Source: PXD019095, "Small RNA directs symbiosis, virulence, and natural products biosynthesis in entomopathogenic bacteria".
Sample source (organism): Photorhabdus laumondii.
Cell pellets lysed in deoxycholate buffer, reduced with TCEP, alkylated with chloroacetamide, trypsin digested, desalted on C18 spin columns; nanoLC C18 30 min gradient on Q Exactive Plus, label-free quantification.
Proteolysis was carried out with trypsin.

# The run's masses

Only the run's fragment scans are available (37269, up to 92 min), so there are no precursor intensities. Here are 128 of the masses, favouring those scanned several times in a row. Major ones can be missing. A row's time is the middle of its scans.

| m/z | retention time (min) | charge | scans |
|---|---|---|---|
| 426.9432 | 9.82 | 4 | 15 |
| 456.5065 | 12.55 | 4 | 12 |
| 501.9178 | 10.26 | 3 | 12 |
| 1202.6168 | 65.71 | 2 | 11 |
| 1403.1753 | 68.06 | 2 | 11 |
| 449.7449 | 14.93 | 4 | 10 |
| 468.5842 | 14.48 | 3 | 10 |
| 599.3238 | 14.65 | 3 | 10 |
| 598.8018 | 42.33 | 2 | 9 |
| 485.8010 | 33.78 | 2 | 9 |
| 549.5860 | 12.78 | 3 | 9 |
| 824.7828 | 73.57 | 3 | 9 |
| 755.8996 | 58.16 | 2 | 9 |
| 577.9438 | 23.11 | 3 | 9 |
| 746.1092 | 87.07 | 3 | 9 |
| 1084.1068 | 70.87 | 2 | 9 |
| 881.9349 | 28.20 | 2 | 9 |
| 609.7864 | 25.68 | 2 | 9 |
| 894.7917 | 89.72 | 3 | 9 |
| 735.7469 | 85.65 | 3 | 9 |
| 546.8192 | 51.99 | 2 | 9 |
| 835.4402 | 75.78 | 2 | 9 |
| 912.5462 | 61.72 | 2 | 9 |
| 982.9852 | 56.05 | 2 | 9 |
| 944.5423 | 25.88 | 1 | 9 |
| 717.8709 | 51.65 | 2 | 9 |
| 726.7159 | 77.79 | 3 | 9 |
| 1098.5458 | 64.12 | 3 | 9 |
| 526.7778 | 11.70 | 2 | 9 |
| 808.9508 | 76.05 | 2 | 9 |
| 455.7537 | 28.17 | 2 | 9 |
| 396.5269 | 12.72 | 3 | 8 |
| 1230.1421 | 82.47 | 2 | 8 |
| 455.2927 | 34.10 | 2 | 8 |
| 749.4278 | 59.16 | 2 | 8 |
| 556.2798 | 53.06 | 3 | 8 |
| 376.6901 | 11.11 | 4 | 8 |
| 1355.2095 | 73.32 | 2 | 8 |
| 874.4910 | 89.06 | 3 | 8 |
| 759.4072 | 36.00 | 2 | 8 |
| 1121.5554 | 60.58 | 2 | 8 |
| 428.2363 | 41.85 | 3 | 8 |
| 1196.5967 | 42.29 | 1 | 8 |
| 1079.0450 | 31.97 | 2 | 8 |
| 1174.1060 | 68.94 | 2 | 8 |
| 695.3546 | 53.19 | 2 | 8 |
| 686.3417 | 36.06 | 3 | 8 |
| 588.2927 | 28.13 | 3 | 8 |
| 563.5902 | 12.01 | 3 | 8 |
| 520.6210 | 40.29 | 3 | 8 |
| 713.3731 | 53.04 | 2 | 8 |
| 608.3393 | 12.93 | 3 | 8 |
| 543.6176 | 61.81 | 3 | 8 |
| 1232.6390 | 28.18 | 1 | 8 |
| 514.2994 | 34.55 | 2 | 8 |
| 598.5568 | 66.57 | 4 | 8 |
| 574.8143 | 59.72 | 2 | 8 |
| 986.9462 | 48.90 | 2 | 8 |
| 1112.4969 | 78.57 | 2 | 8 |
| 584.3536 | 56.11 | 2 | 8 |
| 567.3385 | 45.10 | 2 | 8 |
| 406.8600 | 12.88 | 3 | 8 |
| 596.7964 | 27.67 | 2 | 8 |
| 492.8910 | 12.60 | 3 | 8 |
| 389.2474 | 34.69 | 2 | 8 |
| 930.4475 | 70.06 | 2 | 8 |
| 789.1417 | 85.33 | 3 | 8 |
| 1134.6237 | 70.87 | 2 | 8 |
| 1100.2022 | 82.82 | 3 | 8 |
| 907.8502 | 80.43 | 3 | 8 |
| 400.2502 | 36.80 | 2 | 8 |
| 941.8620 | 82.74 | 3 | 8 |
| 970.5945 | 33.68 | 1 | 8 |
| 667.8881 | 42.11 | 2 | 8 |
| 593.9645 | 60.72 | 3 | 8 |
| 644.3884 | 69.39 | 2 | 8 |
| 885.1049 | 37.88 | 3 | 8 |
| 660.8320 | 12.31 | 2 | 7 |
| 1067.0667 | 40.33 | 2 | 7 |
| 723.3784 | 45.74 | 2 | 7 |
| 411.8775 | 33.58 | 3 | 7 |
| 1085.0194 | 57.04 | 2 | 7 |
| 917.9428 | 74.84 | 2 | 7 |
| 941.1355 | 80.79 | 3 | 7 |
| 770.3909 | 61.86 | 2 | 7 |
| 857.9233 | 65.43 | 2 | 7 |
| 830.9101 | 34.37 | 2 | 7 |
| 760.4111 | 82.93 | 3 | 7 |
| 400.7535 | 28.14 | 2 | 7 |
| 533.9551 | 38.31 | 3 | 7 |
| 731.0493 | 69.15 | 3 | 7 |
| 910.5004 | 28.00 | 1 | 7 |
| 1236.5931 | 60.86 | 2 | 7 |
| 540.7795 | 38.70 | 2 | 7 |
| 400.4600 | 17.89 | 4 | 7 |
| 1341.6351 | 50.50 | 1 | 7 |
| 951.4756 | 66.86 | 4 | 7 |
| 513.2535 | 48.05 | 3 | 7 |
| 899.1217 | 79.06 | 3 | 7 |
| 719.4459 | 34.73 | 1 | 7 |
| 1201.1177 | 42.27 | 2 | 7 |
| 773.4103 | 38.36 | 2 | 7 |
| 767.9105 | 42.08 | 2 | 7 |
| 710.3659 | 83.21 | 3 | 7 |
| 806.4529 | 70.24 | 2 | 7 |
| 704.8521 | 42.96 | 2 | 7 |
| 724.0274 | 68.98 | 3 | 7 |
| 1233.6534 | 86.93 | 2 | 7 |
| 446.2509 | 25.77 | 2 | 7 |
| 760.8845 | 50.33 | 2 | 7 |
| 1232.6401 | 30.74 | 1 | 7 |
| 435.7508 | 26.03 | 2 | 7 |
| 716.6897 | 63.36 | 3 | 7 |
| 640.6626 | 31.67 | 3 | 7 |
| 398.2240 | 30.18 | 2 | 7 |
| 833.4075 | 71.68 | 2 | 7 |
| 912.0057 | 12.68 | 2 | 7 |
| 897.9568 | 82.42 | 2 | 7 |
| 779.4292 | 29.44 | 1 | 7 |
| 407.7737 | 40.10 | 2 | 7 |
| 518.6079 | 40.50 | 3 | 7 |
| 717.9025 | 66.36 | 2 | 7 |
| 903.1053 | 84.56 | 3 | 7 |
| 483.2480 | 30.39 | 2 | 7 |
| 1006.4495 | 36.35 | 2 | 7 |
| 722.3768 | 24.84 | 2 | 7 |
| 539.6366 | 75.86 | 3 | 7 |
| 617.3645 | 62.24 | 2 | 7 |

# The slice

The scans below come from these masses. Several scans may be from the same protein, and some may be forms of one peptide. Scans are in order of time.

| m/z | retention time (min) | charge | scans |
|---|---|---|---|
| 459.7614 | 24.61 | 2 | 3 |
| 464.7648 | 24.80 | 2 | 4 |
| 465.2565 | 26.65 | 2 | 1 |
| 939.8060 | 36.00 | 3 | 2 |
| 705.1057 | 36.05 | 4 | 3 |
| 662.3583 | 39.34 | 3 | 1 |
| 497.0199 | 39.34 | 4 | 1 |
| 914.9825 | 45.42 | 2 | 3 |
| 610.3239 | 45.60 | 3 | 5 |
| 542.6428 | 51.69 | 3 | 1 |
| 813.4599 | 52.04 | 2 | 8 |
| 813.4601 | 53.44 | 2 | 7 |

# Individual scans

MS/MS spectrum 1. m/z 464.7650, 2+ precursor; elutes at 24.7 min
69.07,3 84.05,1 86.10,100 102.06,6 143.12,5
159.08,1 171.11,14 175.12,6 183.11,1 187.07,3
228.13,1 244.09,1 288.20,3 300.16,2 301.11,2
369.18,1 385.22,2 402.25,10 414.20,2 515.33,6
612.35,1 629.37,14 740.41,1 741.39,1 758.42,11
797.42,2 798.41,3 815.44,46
Candidate sequences: {"IGENINIR": "confident"}
Peaks accounted for: 175.12 [y1+], 288.20 [y2+], 402.25 [y3+], 515.33 [y4+], 629.37 [y5+], 758.42 [y6+], 815.44 [y7+], 171.11 [b2+], 300.16 [b3+], 414.20 [b4+], 385.22 [y3-NH3+], 612.35 [y5-NH3+], 740.41 [y6-H2O+], 741.39 [y6-NH3+], 797.42 [y7-H2O+], 798.41 [y7-NH3+], 143.12 [a2+], 159.08 [int(GE-CO)], 187.07 [int(GE)], 228.13 [int(NI)], 244.09 [int(EN)], 301.11 [int(GEN)], 84.05 [imm. E-H2O], 86.10 [imm. L/I], 102.06 [imm. E]

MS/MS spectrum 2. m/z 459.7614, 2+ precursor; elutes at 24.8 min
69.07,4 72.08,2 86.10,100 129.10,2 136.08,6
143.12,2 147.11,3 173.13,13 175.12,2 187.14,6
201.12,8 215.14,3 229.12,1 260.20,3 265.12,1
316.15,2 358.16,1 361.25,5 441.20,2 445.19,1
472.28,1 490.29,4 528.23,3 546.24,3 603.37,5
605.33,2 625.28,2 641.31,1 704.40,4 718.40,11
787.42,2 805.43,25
Candidate sequences: {"ISDIETLK": "confident"}
Peaks accounted for: 147.11 [y1+], 260.20 [y2+], 361.25 [y3+], 490.29 [y4+], 603.37 [y5+], 718.40 [y6+], 805.43 [y7+], 201.12 [b2+], 316.15 [b3+], 129.10 [y1-H2O+], 472.28 [y4-H2O+], 787.42 [y7-H2O+], 641.31 [b6-H2O+], 173.13 [a2+], 187.14 [int(TL-CO)], 215.14 [int(TL)], 229.12 [int(DI)], 358.16 [int(DIE)], 445.19 [int(SDIE)], 86.10 [imm. L/I]

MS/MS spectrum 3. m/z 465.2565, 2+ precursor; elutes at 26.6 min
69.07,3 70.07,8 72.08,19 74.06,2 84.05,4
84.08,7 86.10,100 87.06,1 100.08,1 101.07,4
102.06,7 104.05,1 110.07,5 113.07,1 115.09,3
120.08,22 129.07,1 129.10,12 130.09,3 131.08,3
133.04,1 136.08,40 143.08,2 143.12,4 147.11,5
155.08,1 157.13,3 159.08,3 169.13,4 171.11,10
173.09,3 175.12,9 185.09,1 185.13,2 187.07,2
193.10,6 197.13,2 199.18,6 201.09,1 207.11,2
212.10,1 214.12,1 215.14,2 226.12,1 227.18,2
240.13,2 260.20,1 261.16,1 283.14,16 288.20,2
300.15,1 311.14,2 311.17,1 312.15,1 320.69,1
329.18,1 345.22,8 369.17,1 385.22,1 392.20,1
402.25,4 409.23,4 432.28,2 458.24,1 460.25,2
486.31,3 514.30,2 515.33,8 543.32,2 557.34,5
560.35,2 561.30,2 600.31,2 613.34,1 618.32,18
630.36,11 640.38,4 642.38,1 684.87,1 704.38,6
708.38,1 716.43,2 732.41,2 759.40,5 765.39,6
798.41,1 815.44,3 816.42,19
Relative to scan 1, the neutral mass is about 0.98 Da heavier. Recurring here: scan 1's b2+, b3+, y1+, y2+, y3+ and y4+. Moved by the same mass: that scan's y5+ to 630.36, y6+ to 759.40, y7+ to 816.42.
Candidate sequences: {"IGEN(+0.98)INIR": "confident"}
Peaks accounted for: 175.12 [y1+], 288.20 [y2+], 402.25 [y3+], 515.33 [y4+], 630.36 [y5+], 759.40 [y6+], 816.42 [y7+], 171.11 [b2+], 300.15 [b3+], 385.22 [y3-NH3+], 798.41 [y7-H2O+], 143.12 [a2+], 84.05 [imm. E-H2O], 86.10 [imm. L/I], 87.06 [imm. N], 102.06 [imm. E]

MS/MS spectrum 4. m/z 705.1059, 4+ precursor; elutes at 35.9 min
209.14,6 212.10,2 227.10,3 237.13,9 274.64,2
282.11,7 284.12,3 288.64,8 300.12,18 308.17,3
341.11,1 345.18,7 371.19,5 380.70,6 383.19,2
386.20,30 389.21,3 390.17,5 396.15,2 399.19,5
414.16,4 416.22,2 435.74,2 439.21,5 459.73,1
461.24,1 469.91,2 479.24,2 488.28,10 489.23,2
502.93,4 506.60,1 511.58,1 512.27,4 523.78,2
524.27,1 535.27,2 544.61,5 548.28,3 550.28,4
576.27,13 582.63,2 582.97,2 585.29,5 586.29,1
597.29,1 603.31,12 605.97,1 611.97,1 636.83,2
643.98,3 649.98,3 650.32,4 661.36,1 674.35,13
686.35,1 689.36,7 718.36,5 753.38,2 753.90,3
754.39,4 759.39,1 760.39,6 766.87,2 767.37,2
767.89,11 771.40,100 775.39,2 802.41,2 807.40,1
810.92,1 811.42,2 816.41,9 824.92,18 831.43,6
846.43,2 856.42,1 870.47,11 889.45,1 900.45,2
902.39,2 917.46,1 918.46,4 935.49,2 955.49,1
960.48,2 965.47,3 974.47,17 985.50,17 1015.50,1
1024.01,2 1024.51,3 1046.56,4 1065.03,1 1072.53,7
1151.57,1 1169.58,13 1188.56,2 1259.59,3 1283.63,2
Candidate sequences: {"HVAMHIAASKPEYVNPSDVPADVVDR": "confident"}
Peaks accounted for: 389.21 [y3+], 488.28 [y4+], 603.31 [y5+], 674.35 [y6+], 771.40 [y7+], 386.20 [y7++], 870.47 [y8+], 435.74 [y8++], 985.50 [y9+], 1072.53 [y10+], 1169.58 [y11+], 585.29 [y11++], 1283.63 [y12+], 1065.03 [y20++], 237.13 [b2+], 308.17 [b3+], 439.21 [b4+], 576.27 [b5+], 288.64 [b5++], 689.36 [b6+], 345.18 [b6++], 760.39 [b7+], 380.70 [b7++], 831.43 [b8+], 416.22 [b8++], 918.46 [b9+], 459.73 [b9++], 1046.56 [b10+], 523.78 [b10++], 636.83 [b12++], 718.36 [b13++], 479.24 [b13+++], 767.89 [b14++], 512.27 [b14+++], 824.92 [b15++], 550.28 [b15+++], 582.63 [b16+++], 974.47 [b18++], 649.98 [b18+++], 1024.01 [b19++], 586.29 [y5-NH3+], 753.38 [y7-H2O+], 1151.57 [y11-H2O+], 900.45 [b9-H2O+], 816.41 [b15-NH3++], 965.47 [b18-H2O++], 1015.50 [b19-NH3++], 209.14 [a2+], 548.28 [a5+], 661.36 [a6+], 212.10 [int(NP)], 227.10 [int(PE)], 282.11 [int(PSD-H2O)], 284.12 [int(PAD)], 300.12 [int(PSD)], 383.19 [int(DVPA)], 390.17 [int(PEY)], 399.19 [int(PSDV)], 414.16 [int(NPSD)], 489.23 [int(PEYV)], 597.29 [int(PADVVD)], 582.97 [b16+++ M+1], 650.32 [b18+++ M+1], 1024.51 [b19++ M+1]

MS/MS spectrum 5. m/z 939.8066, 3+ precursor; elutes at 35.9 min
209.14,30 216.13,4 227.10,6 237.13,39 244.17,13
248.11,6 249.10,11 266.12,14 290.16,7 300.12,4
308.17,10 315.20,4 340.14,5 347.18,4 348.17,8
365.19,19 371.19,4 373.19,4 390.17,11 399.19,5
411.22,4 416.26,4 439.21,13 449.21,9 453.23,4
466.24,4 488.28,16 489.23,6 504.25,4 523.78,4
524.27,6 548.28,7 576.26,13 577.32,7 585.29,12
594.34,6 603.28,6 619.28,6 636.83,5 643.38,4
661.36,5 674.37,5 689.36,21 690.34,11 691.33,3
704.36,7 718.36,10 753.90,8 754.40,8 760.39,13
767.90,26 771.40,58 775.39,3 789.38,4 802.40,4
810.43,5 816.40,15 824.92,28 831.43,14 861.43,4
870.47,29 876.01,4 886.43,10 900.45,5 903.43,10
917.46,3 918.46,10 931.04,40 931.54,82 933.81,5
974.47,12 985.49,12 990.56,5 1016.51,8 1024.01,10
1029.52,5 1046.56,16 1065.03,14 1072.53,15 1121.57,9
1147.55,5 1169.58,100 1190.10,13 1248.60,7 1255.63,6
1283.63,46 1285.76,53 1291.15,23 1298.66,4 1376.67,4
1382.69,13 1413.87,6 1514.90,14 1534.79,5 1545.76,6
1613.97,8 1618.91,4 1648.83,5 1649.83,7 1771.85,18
Same neutral mass as scan 4, in a different charge state and at about the same time. Recurring here: that scan's y7+, y8+, y9+, y10+, y11+, y11++, y12+ and y20++.
Candidate sequences: {"HVAMHIAASKPEYVNPSDVPADVVDR": "confident"}
Peaks accounted for: 488.28 [y4+], 771.40 [y7+], 870.47 [y8+], 985.49 [y9+], 1072.53 [y10+], 1169.58 [y11+], 585.29 [y11++], 1283.63 [y12+], 1382.69 [y13+], 1545.76 [y14+], 1771.85 [y16+], 886.43 [y16++], 1029.52 [y19++], 1065.03 [y20++], 1121.57 [y21++], 1190.10 [y22++], 1255.63 [y23++], 1291.15 [y24++], 237.13 [b2+], 308.17 [b3+], 439.21 [b4+], 689.36 [b6+], 760.39 [b7+], 831.43 [b8+], 918.46 [b9+], 1046.56 [b10+], 523.78 [b10++], 636.83 [b12++], 718.36 [b13++], 1534.79 [b14+], 767.90 [b14++], 1648.83 [b15+], 824.92 [b15++], 974.47 [b18++], 1024.01 [b19++], 290.16 [b3-H2O+], 900.45 [b9-H2O+], 816.40 [b15-NH3++], 209.14 [a2+], 411.22 [a4+], 661.36 [a6+], 933.81 [parent-H2O+++], 216.13 [int(SK)], 227.10 [int(PE)], 300.12 [int(PSD)], 340.14 [int(AMH)], 390.17 [int(PEY)], 399.19 [int(PSDV)], 453.23 [int(AMHI)], 489.23 [int(PEYV)], 603.28 [int(PEYVN)], 1649.83 [b15+ M+1]
Likely also present: QHVTKPVVAYIAGVTAPK (2+), giving 244.17 [y2+], 266.12 [b2+], 315.20 [y3+], 365.19 [b3+], 416.26 [y4+], 466.24 [b4+], 594.34 [b5+], 643.38 [y7+], 990.56 [y10+], 1285.76 [y13+], 1413.87 [y14+], 1514.90 [y15+], 1613.97 [y16+]

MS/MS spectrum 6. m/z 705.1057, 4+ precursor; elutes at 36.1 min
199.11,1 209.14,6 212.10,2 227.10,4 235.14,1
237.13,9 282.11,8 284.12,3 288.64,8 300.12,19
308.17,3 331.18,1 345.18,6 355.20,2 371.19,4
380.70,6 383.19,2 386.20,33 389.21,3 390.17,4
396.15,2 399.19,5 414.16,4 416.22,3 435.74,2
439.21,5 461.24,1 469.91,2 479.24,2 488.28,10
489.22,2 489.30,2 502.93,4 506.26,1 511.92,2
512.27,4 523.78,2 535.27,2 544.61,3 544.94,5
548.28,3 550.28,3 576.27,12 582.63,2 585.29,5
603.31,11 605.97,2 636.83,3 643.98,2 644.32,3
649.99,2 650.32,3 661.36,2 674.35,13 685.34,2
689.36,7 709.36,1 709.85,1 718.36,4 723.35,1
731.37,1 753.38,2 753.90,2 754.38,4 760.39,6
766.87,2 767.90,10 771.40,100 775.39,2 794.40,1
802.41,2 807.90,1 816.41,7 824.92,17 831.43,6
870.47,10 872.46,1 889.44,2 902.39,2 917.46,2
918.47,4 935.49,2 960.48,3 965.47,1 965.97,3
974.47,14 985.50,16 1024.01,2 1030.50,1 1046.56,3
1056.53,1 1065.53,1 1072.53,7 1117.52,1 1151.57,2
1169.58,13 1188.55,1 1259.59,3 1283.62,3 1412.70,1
Same precursor as scan 4 and at about the same time. The peaks in common include that scan's y7++, y8+, y8++, y9+, y10+, y11+, y11++ and y12+.
Candidate sequences: {"HVAMHIAASKPEYVNPSDVPADVVDR": "confident"}
Peaks accounted for: 389.21 [y3+], 488.28 [y4+], 603.31 [y5+], 674.35 [y6+], 771.40 [y7+], 386.20 [y7++], 870.47 [y8+], 435.74 [y8++], 985.50 [y9+], 1072.53 [y10+], 1169.58 [y11+], 585.29 [y11++], 1283.62 [y12+], 237.13 [b2+], 308.17 [b3+], 439.21 [b4+], 576.27 [b5+], 288.64 [b5++], 689.36 [b6+], 345.18 [b6++], 760.39 [b7+], 380.70 [b7++], 831.43 [b8+], 416.22 [b8++], 918.47 [b9+], 1046.56 [b10+], 523.78 [b10++], 636.83 [b12++], 718.36 [b13++], 479.24 [b13+++], 767.90 [b14++], 512.27 [b14+++], 824.92 [b15++], 550.28 [b15+++], 582.63 [b16+++], 974.47 [b18++], 649.99 [b18+++], 1024.01 [b19++], 753.38 [y7-H2O+], 1151.57 [y11-H2O+], 709.36 [b13-H2O++], 709.85 [b13-NH3++], 816.41 [b15-NH3++], 965.47 [b18-H2O++], 965.97 [b18-NH3++], 209.14 [a2+], 548.28 [a5+], 661.36 [a6+], 199.11 [int(PE-CO)], 212.10 [int(NP)], 227.10 [int(PE)], 282.11 [int(PSD-H2O)], 284.12 [int(PAD)], 300.12 [int(PSD)], 355.20 [int(KPE)], 383.19 [int(DVPA)], 390.17 [int(PEY)], 399.19 [int(PSDV)], 414.16 [int(NPSD)], 650.32 [b18+++ M+1]

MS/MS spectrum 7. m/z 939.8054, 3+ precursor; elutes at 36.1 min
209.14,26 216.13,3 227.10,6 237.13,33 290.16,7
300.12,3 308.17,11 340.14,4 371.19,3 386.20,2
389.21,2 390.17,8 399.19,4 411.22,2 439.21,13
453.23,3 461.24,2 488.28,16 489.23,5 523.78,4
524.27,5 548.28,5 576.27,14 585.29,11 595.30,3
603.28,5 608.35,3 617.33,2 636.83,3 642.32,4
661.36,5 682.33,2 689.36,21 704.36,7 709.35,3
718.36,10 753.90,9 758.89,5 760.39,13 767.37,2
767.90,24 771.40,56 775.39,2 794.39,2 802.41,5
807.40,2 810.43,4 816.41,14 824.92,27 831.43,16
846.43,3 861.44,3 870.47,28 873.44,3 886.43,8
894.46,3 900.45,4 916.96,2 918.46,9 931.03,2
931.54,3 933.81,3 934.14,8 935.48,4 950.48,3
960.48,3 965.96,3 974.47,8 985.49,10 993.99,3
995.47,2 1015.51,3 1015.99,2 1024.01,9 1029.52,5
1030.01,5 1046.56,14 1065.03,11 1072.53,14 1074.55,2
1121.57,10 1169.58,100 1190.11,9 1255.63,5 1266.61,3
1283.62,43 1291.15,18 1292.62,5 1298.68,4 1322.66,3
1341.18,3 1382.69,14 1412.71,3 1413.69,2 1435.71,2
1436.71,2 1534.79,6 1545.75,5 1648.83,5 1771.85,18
The same neutral mass as scan 4, in a different charge state and at about the same time. Recurring here: that scan's y7++, y8+, y9+, y10+, y11+, y11++, y12+ and y20++.
Candidate sequences: {"HVAMHIAASKPEYVNPSDVPADVVDR": "confident"}
Peaks accounted for: 389.21 [y3+], 488.28 [y4+], 771.40 [y7+], 386.20 [y7++], 870.47 [y8+], 985.49 [y9+], 1072.53 [y10+], 1169.58 [y11+], 585.29 [y11++], 1283.62 [y12+], 642.32 [y12++], 1382.69 [y13+], 1545.75 [y14+], 1771.85 [y16+], 886.43 [y16++], 950.48 [y17++], 993.99 [y18++], 1065.03 [y20++], 1121.57 [y21++], 1190.11 [y22++], 1255.63 [y23++], 1291.15 [y24++], 237.13 [b2+], 308.17 [b3+], 439.21 [b4+], 576.27 [b5+], 689.36 [b6+], 760.39 [b7+], 831.43 [b8+], 918.46 [b9+], 1046.56 [b10+], 523.78 [b10++], 636.83 [b12++], 1435.71 [b13+], 718.36 [b13++], 1534.79 [b14+], 767.90 [b14++], 1648.83 [b15+], 824.92 [b15++], 873.44 [b16++], 916.96 [b17++], 974.47 [b18++], 1024.01 [b19++], 290.16 [b3-H2O+], 900.45 [b9-H2O+], 709.35 [b13-H2O++], 758.89 [b14-H2O++], 816.41 [b15-NH3++], 965.96 [b18-NH3++], 209.14 [a2+], 411.22 [a4+], 548.28 [a5+], 661.36 [a6+], 933.81 [parent-H2O+++], 934.14 [parent-NH3+++], 216.13 [int(SK)], 227.10 [int(PE)], 300.12 [int(PSD)], 340.14 [int(AMH)], 390.17 [int(PEY)], 399.19 [int(PSDV)], 453.23 [int(AMHI)], 489.23 [int(PEYV)], 603.28 [int(PEYVN)], 1436.71 [b13+ M+1]

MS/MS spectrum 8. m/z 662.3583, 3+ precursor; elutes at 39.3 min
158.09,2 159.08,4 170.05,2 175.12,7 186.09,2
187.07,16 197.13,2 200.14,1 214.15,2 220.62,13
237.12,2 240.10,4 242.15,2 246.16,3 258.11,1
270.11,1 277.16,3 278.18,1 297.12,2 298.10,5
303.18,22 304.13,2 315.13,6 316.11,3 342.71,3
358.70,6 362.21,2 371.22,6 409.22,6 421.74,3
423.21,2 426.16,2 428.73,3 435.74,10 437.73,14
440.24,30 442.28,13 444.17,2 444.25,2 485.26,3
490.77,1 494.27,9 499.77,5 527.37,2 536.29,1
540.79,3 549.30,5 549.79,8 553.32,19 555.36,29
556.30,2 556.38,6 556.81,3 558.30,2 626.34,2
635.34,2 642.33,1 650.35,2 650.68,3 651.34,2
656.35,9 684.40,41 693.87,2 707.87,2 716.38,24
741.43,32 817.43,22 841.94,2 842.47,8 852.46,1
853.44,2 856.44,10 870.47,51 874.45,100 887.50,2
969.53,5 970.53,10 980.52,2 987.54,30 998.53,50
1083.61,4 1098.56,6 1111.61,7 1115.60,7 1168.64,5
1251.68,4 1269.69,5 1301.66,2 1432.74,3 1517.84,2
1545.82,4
Candidate sequences: {"RVSVLEGEQLGTYLHGAR": "confident"}
Peaks accounted for: 175.12 [y1+], 246.16 [y2+], 303.18 [y3+], 440.24 [y4+], 220.62 [y4++], 553.32 [y5+], 277.16 [y5++], 716.38 [y6+], 358.70 [y6++], 817.43 [y7+], 409.22 [y7++], 874.45 [y8+], 437.73 [y8++], 987.54 [y9+], 494.27 [y9++], 1115.60 [y10+], 558.30 [y10++], 1301.66 [y12+], 651.34 [y12++], 442.28 [b4+], 555.36 [b5+], 278.18 [b5++], 684.40 [b6+], 342.71 [b6++], 741.43 [b7+], 371.22 [b7++], 870.47 [b8+], 435.74 [b8++], 998.53 [b9+], 499.77 [b9++], 1111.61 [b10+], 1168.64 [b11+], 1269.69 [b12+], 635.34 [b12++], 1432.74 [b13+], 1545.82 [b14+], 841.94 [b15++], 158.09 [y1-NH3+], 423.21 [y4-NH3+], 536.29 [y5-NH3+], 856.44 [y8-H2O+], 428.73 [y8-H2O++], 969.53 [y9-H2O+], 485.26 [y9-H2O++], 1098.56 [y10-NH3+], 549.30 [y10-H2O++], 549.79 [y10-NH3++], 642.33 [y12-H2O++], 362.21 [b7-H2O++], 852.46 [b8-H2O+], 853.44 [b8-NH3+], 980.52 [b9-H2O+], 490.77 [b9-H2O++], 1251.68 [b12-H2O+], 626.34 [b12-H2O++], 707.87 [b13-H2O++], 527.37 [a5+], 842.47 [a8+], 970.53 [a9+], 1083.61 [a10+], 1517.84 [a14+], 656.35 [parent-H2O+++], 159.08 [int(GT)], 187.07 [int(EG)], 214.15 [int(QL-CO)], 240.10 [int(EQ-H2O)], 242.15 [int(QL)], 258.11 [int(EQ)], 297.12 [int(GEQ-H2O)], 298.10 [int(EGE-H2O)], 315.13 [int(GEQ)], 316.11 [int(EGE)], 444.17 [int(EGEQ)]

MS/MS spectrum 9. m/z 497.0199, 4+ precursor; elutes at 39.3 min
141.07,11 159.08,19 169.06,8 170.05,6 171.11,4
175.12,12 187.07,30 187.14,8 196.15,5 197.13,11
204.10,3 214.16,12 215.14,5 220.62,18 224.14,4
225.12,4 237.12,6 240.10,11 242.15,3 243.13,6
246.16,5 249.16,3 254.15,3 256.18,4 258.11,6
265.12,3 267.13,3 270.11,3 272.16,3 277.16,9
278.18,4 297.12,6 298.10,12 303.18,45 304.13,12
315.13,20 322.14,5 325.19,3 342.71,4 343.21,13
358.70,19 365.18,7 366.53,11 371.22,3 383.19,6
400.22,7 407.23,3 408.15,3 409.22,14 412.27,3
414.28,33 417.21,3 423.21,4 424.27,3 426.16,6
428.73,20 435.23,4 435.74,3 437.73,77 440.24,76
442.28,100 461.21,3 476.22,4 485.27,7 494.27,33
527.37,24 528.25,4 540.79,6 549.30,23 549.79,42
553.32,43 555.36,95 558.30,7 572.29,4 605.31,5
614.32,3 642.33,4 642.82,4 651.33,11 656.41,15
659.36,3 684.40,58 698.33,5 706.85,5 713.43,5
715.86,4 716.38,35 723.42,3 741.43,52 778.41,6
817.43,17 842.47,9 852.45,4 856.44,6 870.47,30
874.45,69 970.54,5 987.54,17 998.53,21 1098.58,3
Same neutral mass as scan 8, in a different charge state and at about the same time. Recurring here: scan 8's y7+, y7++, y8+, y8++, y9+, y9++, y10++ and y12++.
Candidate sequences: {"RVSVLEGEQLGTYLHGAR": "confident"}
Peaks accounted for: 175.12 [y1+], 246.16 [y2+], 303.18 [y3+], 440.24 [y4+], 220.62 [y4++], 553.32 [y5+], 277.16 [y5++], 716.38 [y6+], 358.70 [y6++], 817.43 [y7+], 409.22 [y7++], 874.45 [y8+], 437.73 [y8++], 987.54 [y9+], 494.27 [y9++], 558.30 [y10++], 651.33 [y12++], 715.86 [y13++], 256.18 [b2+], 343.21 [b3+], 442.28 [b4+], 555.36 [b5+], 278.18 [b5++], 684.40 [b6+], 342.71 [b6++], 741.43 [b7+], 371.22 [b7++], 870.47 [b8+], 435.74 [b8++], 998.53 [b9+], 423.21 [y4-NH3+], 400.22 [y7-H2O++], 856.44 [y8-H2O+], 428.73 [y8-H2O++], 485.27 [y9-H2O++], 1098.58 [y10-NH3+], 549.30 [y10-H2O++], 549.79 [y10-NH3++], 642.33 [y12-H2O++], 642.82 [y12-NH3++], 706.85 [y13-H2O++], 424.27 [b4-H2O+], 723.42 [b7-H2O+], 852.45 [b8-H2O+], 414.28 [a4+], 527.37 [a5+], 656.41 [a6+], 713.43 [a7+], 842.47 [a8+], 970.54 [a9+], 141.07 [int(GT-H2O)], 159.08 [int(GT)], 169.06 [int(EG-H2O)], 171.11 [int(LG)], 187.07 [int(EG)], 214.16 [int(QL-CO)], 215.14 [int(LE-CO)], 225.12 [int(LE-H2O)], 237.12 [int(TY-CO)], 240.10 [int(EQ-H2O)], 242.15 [int(QL)], 243.13 [int(LE)], 254.15 [int(LGT-H2O)], 258.11 [int(EQ)], 265.12 [int(TY)], 272.16 [int(LGT)], 297.12 [int(GEQ-H2O)], 304.13 [int(GTY-H2O)], 315.13 [int(GEQ)], 322.14 [int(GTY)], 435.23 [int(LGTY)]

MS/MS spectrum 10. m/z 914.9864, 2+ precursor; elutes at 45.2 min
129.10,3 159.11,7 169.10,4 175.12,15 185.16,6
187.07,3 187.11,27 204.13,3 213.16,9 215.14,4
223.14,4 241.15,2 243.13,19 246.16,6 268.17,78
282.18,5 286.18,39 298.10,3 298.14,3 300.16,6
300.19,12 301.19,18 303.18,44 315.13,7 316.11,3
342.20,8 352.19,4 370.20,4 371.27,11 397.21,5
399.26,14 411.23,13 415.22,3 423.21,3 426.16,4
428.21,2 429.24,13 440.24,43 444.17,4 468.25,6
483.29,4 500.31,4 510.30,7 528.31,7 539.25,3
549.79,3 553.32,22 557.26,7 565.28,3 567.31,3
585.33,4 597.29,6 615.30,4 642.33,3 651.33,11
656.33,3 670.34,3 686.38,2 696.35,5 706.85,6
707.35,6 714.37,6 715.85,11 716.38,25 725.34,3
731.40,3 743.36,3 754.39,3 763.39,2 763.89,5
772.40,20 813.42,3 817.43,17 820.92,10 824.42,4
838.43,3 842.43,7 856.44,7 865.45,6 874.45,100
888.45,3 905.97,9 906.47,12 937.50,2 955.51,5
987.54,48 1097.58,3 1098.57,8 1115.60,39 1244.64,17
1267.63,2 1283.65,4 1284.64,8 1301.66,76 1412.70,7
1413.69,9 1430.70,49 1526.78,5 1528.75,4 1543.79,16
Relative to scan 9, the neutral mass is about 156.09 Da lighter. Shared peaks include scan 9's y3+, y4+, y5+, y7+, y8+, y9+, y12++ and y13++. Shifted by that mass: that scan's b5+ to 399.26 (b4+ here), b7+ to 585.33 (b6+ here), b8+ to 714.37 (b7+ here), b9+ to 842.43 (b8+ here).
Candidate sequences: {"VSVLEGEQLGTYLHGAR": "confident"}
Peaks accounted for: 175.12 [y1+], 246.16 [y2+], 303.18 [y3+], 440.24 [y4+], 553.32 [y5+], 817.43 [y7+], 874.45 [y8+], 987.54 [y9+], 1115.60 [y10+], 1244.64 [y11+], 1301.66 [y12+], 651.33 [y12++], 1430.70 [y13+], 715.85 [y13++], 1543.79 [y14+], 772.40 [y14++], 865.45 [y16++], 187.11 [b2+], 286.18 [b3+], 399.26 [b4+], 585.33 [b6+], 714.37 [b7+], 842.43 [b8+], 955.51 [b9+], 1526.78 [b14+], 763.89 [b14++], 423.21 [y4-NH3+], 856.44 [y8-H2O+], 1097.58 [y10-H2O+], 1098.57 [y10-NH3+], 549.79 [y10-NH3++], 1283.65 [y12-H2O+], 1284.64 [y12-NH3+], 642.33 [y12-H2O++], 1412.70 [y13-H2O+], 1413.69 [y13-NH3+], 706.85 [y13-H2O++], 707.35 [y13-NH3++], 763.39 [y14-H2O++], 813.42 [y15-NH3++], 169.10 [b2-H2O+], 268.17 [b3-H2O+], 510.30 [b5-H2O+], 567.31 [b6-H2O+], 696.35 [b7-H2O+], 824.42 [b8-H2O+], 937.50 [b9-H2O+], 159.11 [a2+], 371.27 [a4+], 686.38 [a7+], 905.97 [parent-H2O++], 906.47 [parent-NH3++], 185.16 [int(VL-CO)], 187.07 [int(EG)], 213.16 [int(VL)], 215.14 [int(LE-CO)], 243.13 [int(LE)], 282.18 [int(SVL-H2O)], 298.10 [int(EGE-H2O)], 300.16 [int(LEG)], 300.19 [int(SVL)], 315.13 [int(GEQ)], 316.11 [int(EGE)], 342.20 [int(VLE)], 428.21 [int(GEQL)], 429.24 [int(SVLE)], 444.17 [int(EGEQ)]

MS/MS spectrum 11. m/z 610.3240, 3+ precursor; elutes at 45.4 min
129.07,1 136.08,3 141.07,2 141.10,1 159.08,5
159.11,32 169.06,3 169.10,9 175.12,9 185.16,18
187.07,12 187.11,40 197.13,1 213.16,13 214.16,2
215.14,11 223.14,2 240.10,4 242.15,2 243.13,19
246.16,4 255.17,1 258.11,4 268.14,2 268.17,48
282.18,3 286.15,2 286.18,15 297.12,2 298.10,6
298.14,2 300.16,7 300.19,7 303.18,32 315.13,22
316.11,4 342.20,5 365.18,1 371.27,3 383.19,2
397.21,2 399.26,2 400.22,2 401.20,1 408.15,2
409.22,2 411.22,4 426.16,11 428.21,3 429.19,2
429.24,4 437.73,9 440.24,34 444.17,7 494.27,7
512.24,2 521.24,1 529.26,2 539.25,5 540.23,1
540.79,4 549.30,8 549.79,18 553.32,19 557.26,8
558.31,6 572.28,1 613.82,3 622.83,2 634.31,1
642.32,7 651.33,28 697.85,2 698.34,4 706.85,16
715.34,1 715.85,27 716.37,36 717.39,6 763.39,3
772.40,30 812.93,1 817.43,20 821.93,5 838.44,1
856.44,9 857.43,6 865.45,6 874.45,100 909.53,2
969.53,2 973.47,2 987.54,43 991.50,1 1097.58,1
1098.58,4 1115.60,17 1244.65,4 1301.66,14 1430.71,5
The same neutral mass as scan 10, in a different charge state and at about the same time. The peaks in common include scan 10's y10+, y11+, y12+, y12++, y13+, y13++, y14++ and y16++.
Candidate sequences: {"VSVLEGEQLGTYLHGAR": "confident"}
Peaks accounted for: 175.12 [y1+], 246.16 [y2+], 303.18 [y3+], 440.24 [y4+], 553.32 [y5+], 817.43 [y7+], 409.22 [y7++], 874.45 [y8+], 437.73 [y8++], 987.54 [y9+], 494.27 [y9++], 1115.60 [y10+], 558.31 [y10++], 1244.65 [y11+], 622.83 [y11++], 1301.66 [y12+], 651.33 [y12++], 1430.71 [y13+], 715.85 [y13++], 772.40 [y14++], 821.93 [y15++], 865.45 [y16++], 187.11 [b2+], 286.18 [b3+], 399.26 [b4+], 856.44 [y8-H2O+], 857.43 [y8-NH3+], 969.53 [y9-H2O+], 1097.58 [y10-H2O+], 1098.58 [y10-NH3+], 549.30 [y10-H2O++], 549.79 [y10-NH3++], 613.82 [y11-H2O++], 642.32 [y12-H2O++], 706.85 [y13-H2O++], 763.39 [y14-H2O++], 812.93 [y15-H2O++], 169.10 [b2-H2O+], 268.17 [b3-H2O+], 159.11 [a2+], 371.27 [a4+], 129.07 [int(GA)], 141.07 [int(GT-H2O)], 159.08 [int(GT)], 169.06 [int(EG-H2O)], 185.16 [int(VL-CO)], 187.07 [int(EG)], 213.16 [int(VL)], 214.16 [int(QL-CO)], 215.14 [int(LE-CO)], 240.10 [int(EQ-H2O)], 242.15 [int(QL)], 243.13 [int(LE)], 258.11 [int(EQ)], 282.18 [int(SVL-H2O)], 297.12 [int(GEQ-H2O)], 298.10 [int(EGE-H2O)], 300.16 [int(LEG)], 300.19 [int(SVL)], 315.13 [int(GEQ)], 316.11 [int(EGE)], 342.20 [int(VLE)], 400.22 [int(QLGT)], 428.21 [int(GEQL)], 429.19 [int(LEGE)], 429.24 [int(SVLE)], 444.17 [int(EGEQ)], 136.08 [imm. Y]

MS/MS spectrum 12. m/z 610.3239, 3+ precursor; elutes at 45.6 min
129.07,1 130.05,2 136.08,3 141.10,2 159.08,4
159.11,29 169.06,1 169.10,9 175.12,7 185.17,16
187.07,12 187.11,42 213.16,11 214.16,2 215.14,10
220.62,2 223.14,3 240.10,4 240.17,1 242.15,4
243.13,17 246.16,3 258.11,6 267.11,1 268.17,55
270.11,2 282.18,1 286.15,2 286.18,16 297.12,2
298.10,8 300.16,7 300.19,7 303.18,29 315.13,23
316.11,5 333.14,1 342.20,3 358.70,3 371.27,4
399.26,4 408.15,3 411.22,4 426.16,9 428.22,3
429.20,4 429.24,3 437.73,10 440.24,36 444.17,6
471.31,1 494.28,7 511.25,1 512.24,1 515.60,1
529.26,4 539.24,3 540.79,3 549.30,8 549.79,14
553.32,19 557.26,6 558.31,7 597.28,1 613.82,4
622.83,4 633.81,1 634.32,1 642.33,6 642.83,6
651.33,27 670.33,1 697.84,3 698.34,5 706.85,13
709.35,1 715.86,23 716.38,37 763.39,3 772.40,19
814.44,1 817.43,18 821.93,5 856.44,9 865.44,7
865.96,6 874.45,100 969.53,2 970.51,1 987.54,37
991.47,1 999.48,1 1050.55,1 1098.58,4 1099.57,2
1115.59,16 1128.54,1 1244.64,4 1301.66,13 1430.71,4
The same precursor as scan 11 and at about the same time. Shared peaks include scan 11's y11++, y12+, y12++, y13+, y13++, y14++, y15++ and y16++.
Candidate sequences: {"VSVLEGEQLGTYLHGAR": "confident"}
Peaks accounted for: 175.12 [y1+], 246.16 [y2+], 303.18 [y3+], 440.24 [y4+], 220.62 [y4++], 553.32 [y5+], 358.70 [y6++], 817.43 [y7+], 874.45 [y8+], 437.73 [y8++], 987.54 [y9+], 1115.59 [y10+], 1244.64 [y11+], 622.83 [y11++], 1301.66 [y12+], 651.33 [y12++], 1430.71 [y13+], 715.86 [y13++], 772.40 [y14++], 821.93 [y15++], 865.44 [y16++], 187.11 [b2+], 286.18 [b3+], 399.26 [b4+], 856.44 [y8-H2O+], 969.53 [y9-H2O+], 970.51 [y9-NH3+], 549.30 [y10-H2O++], 549.79 [y10-NH3++], 613.82 [y11-H2O++], 642.33 [y12-H2O++], 642.83 [y12-NH3++], 706.85 [y13-H2O++], 763.39 [y14-H2O++], 169.10 [b2-H2O+], 268.17 [b3-H2O+], 159.11 [a2+], 371.27 [a4+], 129.07 [int(GA)], 159.08 [int(GT)], 169.06 [int(EG-H2O)], 185.17 [int(VL-CO)], 187.07 [int(EG)], 213.16 [int(VL)], 214.16 [int(QL-CO)], 215.14 [int(LE-CO)], 240.10 [int(EQ-H2O)], 242.15 [int(QL)], 243.13 [int(LE)], 258.11 [int(EQ)], 282.18 [int(SVL-H2O)], 297.12 [int(GEQ-H2O)], 298.10 [int(EGE-H2O)], 300.16 [int(LEG)], 300.19 [int(SVL)], 315.13 [int(GEQ)], 316.11 [int(EGE)], 342.20 [int(VLE)], 428.22 [int(GEQL)], 429.20 [int(LEGE)], 429.24 [int(SVLE)], 444.17 [int(EGEQ)], 136.08 [imm. Y], 865.96 [y16++ M+1]

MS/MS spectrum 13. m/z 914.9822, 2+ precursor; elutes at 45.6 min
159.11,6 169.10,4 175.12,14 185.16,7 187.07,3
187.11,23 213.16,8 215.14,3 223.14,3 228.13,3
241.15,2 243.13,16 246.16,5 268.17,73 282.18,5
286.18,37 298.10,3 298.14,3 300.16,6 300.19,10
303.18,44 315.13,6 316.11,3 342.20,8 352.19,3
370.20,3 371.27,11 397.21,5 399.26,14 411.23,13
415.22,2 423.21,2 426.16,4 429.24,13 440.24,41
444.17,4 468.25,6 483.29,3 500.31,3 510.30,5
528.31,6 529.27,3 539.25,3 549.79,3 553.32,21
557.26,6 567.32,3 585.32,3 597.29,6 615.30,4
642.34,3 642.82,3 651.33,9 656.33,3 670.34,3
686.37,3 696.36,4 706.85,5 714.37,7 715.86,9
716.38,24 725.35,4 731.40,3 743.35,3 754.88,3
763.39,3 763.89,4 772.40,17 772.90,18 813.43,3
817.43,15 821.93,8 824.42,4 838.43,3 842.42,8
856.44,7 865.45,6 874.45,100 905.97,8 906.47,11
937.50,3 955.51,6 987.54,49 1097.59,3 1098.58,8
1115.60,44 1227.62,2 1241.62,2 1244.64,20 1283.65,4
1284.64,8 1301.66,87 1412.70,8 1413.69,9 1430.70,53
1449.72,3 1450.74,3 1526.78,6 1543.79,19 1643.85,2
The same neutral mass as scan 12, in a different charge state and at about the same time. Shared peaks include scan 12's y11+, y12+, y12++, y13+, y13++, y14++, y15++ and y16++.
Candidate sequences: {"VSVLEGEQLGTYLHGAR": "confident"}
Peaks accounted for: 175.12 [y1+], 246.16 [y2+], 303.18 [y3+], 440.24 [y4+], 553.32 [y5+], 716.38 [y6+], 817.43 [y7+], 874.45 [y8+], 987.54 [y9+], 1115.60 [y10+], 1244.64 [y11+], 1301.66 [y12+], 651.33 [y12++], 1430.70 [y13+], 715.86 [y13++], 1543.79 [y14+], 772.40 [y14++], 821.93 [y15++], 865.45 [y16++], 187.11 [b2+], 286.18 [b3+], 399.26 [b4+], 585.32 [b6+], 714.37 [b7+], 842.42 [b8+], 955.51 [b9+], 1526.78 [b14+], 763.89 [b14++], 423.21 [y4-NH3+], 856.44 [y8-H2O+], 1097.59 [y10-H2O+], 1098.58 [y10-NH3+], 549.79 [y10-NH3++], 1227.62 [y11-NH3+], 1283.65 [y12-H2O+], 1284.64 [y12-NH3+], 642.82 [y12-NH3++], 1412.70 [y13-H2O+], 1413.69 [y13-NH3+], 706.85 [y13-H2O++], 763.39 [y14-H2O++], 169.10 [b2-H2O+], 268.17 [b3-H2O+], 510.30 [b5-H2O+], 567.32 [b6-H2O+], 696.36 [b7-H2O+], 824.42 [b8-H2O+], 937.50 [b9-H2O+], 159.11 [a2+], 371.27 [a4+], 686.37 [a7+], 905.97 [parent-H2O++], 906.47 [parent-NH3++], 185.16 [int(VL-CO)], 187.07 [int(EG)], 213.16 [int(VL)], 215.14 [int(LE-CO)], 243.13 [int(LE)], 282.18 [int(SVL-H2O)], 298.10 [int(EGE-H2O)], 300.16 [int(LEG)], 300.19 [int(SVL)], 315.13 [int(GEQ)], 316.11 [int(EGE)], 342.20 [int(VLE)], 429.24 [int(SVLE)], 444.17 [int(EGEQ)], 772.90 [y14++ M+1]

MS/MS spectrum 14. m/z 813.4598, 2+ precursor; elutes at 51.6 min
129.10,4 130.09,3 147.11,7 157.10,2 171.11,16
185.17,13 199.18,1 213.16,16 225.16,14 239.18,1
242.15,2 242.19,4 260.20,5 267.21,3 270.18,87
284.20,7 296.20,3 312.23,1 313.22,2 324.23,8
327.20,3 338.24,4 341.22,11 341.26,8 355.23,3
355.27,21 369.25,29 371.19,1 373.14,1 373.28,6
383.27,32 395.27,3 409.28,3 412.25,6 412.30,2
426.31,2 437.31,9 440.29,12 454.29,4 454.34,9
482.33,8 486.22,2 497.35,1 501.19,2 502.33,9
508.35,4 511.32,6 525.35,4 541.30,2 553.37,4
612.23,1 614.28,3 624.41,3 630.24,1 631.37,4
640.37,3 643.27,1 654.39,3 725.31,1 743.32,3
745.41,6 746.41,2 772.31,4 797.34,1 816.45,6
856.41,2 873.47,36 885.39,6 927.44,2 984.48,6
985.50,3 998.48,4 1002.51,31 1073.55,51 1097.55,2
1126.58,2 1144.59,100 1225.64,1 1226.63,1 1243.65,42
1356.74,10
Candidate sequences: {"IGVLVAAEGANEELIK": "confident"}
Peaks accounted for: 147.11 [y1+], 260.20 [y2+], 373.28 [y3+], 502.33 [y4+], 631.37 [y5+], 745.41 [y6+], 816.45 [y7+], 873.47 [y8+], 1002.51 [y9+], 1073.55 [y10+], 1144.59 [y11+], 1243.65 [y12+], 1356.74 [y13+], 171.11 [b2+], 270.18 [b3+], 383.27 [b4+], 482.33 [b5+], 553.37 [b6+], 624.41 [b7+], 129.10 [y1-H2O+], 130.09 [y1-NH3+], 355.27 [y3-H2O+], 1126.58 [y11-H2O+], 1225.64 [y12-H2O+], 1226.63 [y12-NH3+], 242.19 [a3+], 454.34 [a5+], 157.10 [int(GV)], 185.17 [int(VL-CO)], 213.16 [int(VL)], 242.15 [int(VAA)], 284.20 [int(LVA)], 312.23 [int(VLV)], 355.23 [int(LVAA)], 369.25 [int(GVLV)], 371.19 [int(VAAE)], 373.14 [int(NEE)], 486.22 [int(NEEL)], 746.41 [y6+ M+1]

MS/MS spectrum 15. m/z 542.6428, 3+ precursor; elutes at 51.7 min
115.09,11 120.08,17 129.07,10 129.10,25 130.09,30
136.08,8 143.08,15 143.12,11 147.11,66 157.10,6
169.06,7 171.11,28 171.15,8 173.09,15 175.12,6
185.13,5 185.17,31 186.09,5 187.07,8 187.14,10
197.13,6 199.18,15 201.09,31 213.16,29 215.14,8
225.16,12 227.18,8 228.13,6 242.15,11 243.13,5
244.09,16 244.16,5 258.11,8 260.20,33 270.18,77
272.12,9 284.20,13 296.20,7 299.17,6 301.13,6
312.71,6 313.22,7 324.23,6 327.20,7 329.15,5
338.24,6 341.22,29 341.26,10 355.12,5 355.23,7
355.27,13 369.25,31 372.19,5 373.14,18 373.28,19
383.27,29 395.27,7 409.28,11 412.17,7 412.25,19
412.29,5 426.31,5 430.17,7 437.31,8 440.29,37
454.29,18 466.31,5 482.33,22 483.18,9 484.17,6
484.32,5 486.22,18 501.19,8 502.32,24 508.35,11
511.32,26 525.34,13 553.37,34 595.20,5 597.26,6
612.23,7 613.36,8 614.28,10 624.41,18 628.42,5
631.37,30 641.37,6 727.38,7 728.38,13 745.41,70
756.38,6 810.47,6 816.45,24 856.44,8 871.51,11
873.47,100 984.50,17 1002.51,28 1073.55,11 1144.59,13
Same neutral mass as scan 14, in a different charge state and at about the same time. Recurring here: scan 14's y4+, y5+, y6+, y7+, y8+, y9+, y10+ and y11+.
Candidate sequences: {"IGVLVAAEGANEELIK": "confident"}
Peaks accounted for: 147.11 [y1+], 260.20 [y2+], 373.28 [y3+], 187.14 [y3++], 502.32 [y4+], 631.37 [y5+], 745.41 [y6+], 816.45 [y7+], 873.47 [y8+], 1002.51 [y9+], 1073.55 [y10+], 1144.59 [y11+], 171.11 [b2+], 270.18 [b3+], 383.27 [b4+], 482.33 [b5+], 553.37 [b6+], 624.41 [b7+], 810.47 [b9+], 129.10 [y1-H2O+], 130.09 [y1-NH3+], 355.27 [y3-H2O+], 613.36 [y5-H2O+], 856.44 [y8-NH3+], 984.50 [y9-H2O+], 143.12 [a2+], 115.09 [int(AA-CO)], 129.07 [int(GA)], 143.08 [int(AA)], 157.10 [int(GV)], 169.06 [int(EG-H2O)], 173.09 [int(AE-CO)], 185.17 [int(VL-CO)], 186.09 [int(AN)], 187.07 [int(EG)], 199.18 [int(LI-CO)], 201.09 [int(AE)], 213.16 [int(VL)], 215.14 [int(EL-CO)], 227.18 [int(LI)], 242.15 [int(VAA)], 243.13 [int(EL)], 244.09 [int(NE)], 258.11 [int(AEG)], 272.12 [int(AAE)], 284.20 [int(LVA)], 329.15 [int(AAEG)], 355.12 [int(NEE-H2O)], 355.23 [int(LVAA)], 369.25 [int(GVLV)], 373.14 [int(NEE)], 486.22 [int(NEEL)]

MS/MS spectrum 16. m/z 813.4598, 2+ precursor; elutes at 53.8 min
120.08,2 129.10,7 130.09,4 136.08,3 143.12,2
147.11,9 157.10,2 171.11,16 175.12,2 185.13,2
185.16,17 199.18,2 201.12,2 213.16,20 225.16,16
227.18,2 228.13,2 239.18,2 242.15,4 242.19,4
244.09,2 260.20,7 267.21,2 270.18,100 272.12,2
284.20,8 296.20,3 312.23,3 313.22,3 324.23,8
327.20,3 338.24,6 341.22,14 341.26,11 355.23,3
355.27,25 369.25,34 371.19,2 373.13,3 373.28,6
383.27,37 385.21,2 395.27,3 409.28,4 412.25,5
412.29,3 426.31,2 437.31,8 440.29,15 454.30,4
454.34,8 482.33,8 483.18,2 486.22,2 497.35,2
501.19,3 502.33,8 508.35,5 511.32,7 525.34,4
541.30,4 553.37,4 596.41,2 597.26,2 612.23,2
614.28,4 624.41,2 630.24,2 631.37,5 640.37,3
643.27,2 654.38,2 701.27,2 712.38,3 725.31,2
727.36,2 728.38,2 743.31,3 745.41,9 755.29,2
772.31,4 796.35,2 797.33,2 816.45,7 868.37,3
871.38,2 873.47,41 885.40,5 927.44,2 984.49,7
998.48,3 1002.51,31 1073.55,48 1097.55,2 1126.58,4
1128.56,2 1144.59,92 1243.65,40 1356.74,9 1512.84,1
The same precursor as scan 14, but 2 min later. Recurring here: that scan's y6+, y7+, y8+, y9+, y10+, y11+, y12+ and y13+.
Candidate sequences: {"IGVLVAAEGANEELIK": "confident"}
Peaks accounted for: 147.11 [y1+], 260.20 [y2+], 373.28 [y3+], 502.33 [y4+], 631.37 [y5+], 745.41 [y6+], 816.45 [y7+], 873.47 [y8+], 1002.51 [y9+], 1073.55 [y10+], 1144.59 [y11+], 1243.65 [y12+], 1356.74 [y13+], 1512.84 [y15+], 171.11 [b2+], 270.18 [b3+], 383.27 [b4+], 482.33 [b5+], 553.37 [b6+], 624.41 [b7+], 129.10 [y1-H2O+], 130.09 [y1-NH3+], 355.27 [y3-H2O+], 1126.58 [y11-H2O+], 143.12 [a2+], 242.19 [a3+], 454.34 [a5+], 596.41 [a7+], 157.10 [int(GV)], 185.16 [int(VL-CO)], 199.18 [int(LI-CO)], 213.16 [int(VL)], 227.18 [int(LI)], 242.15 [int(VAA)], 244.09 [int(NE)], 272.12 [int(AAE)], 284.20 [int(LVA)], 312.23 [int(VLV)], 355.23 [int(LVAA)], 369.25 [int(GVLV)], 371.19 [int(VAAE)], 373.13 [int(NEE)], 486.22 [int(NEEL)]

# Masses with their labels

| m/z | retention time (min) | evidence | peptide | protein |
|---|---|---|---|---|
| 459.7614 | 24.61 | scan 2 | ISDIETLK | tsf |
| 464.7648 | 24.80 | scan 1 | IGENINIR | tsf |
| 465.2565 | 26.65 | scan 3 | IGEN(+0.98)INIR | tsf |
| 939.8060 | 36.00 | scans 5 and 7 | HVAMHIAASKPEYVNPSDVPADVVDR | tsf |
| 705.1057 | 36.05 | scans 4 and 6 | HVAMHIAASKPEYVNPSDVPADVVDR | tsf |
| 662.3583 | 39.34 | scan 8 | RVSVLEGEQLGTYLHGAR | tsf |
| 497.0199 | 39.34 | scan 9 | RVSVLEGEQLGTYLHGAR | tsf |
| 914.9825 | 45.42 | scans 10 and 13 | VSVLEGEQLGTYLHGAR | tsf |
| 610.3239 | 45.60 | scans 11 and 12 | VSVLEGEQLGTYLHGAR | tsf |
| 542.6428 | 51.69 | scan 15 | IGVLVAAEGANEELIK | tsf |
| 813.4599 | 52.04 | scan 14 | IGVLVAAEGANEELIK | tsf |
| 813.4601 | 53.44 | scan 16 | IGVLVAAEGANEELIK | tsf |

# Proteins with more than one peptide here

- Scans 1, 2, 3, 4, 5, 6, 7, 8, 9, 10, 11, 12, 13, 14, 15 and 16: 6 peptides of Elongation factor Ts (tsf, Q7N8P6). These scans cover residues 107-114 and 128-195 of its 283 residues.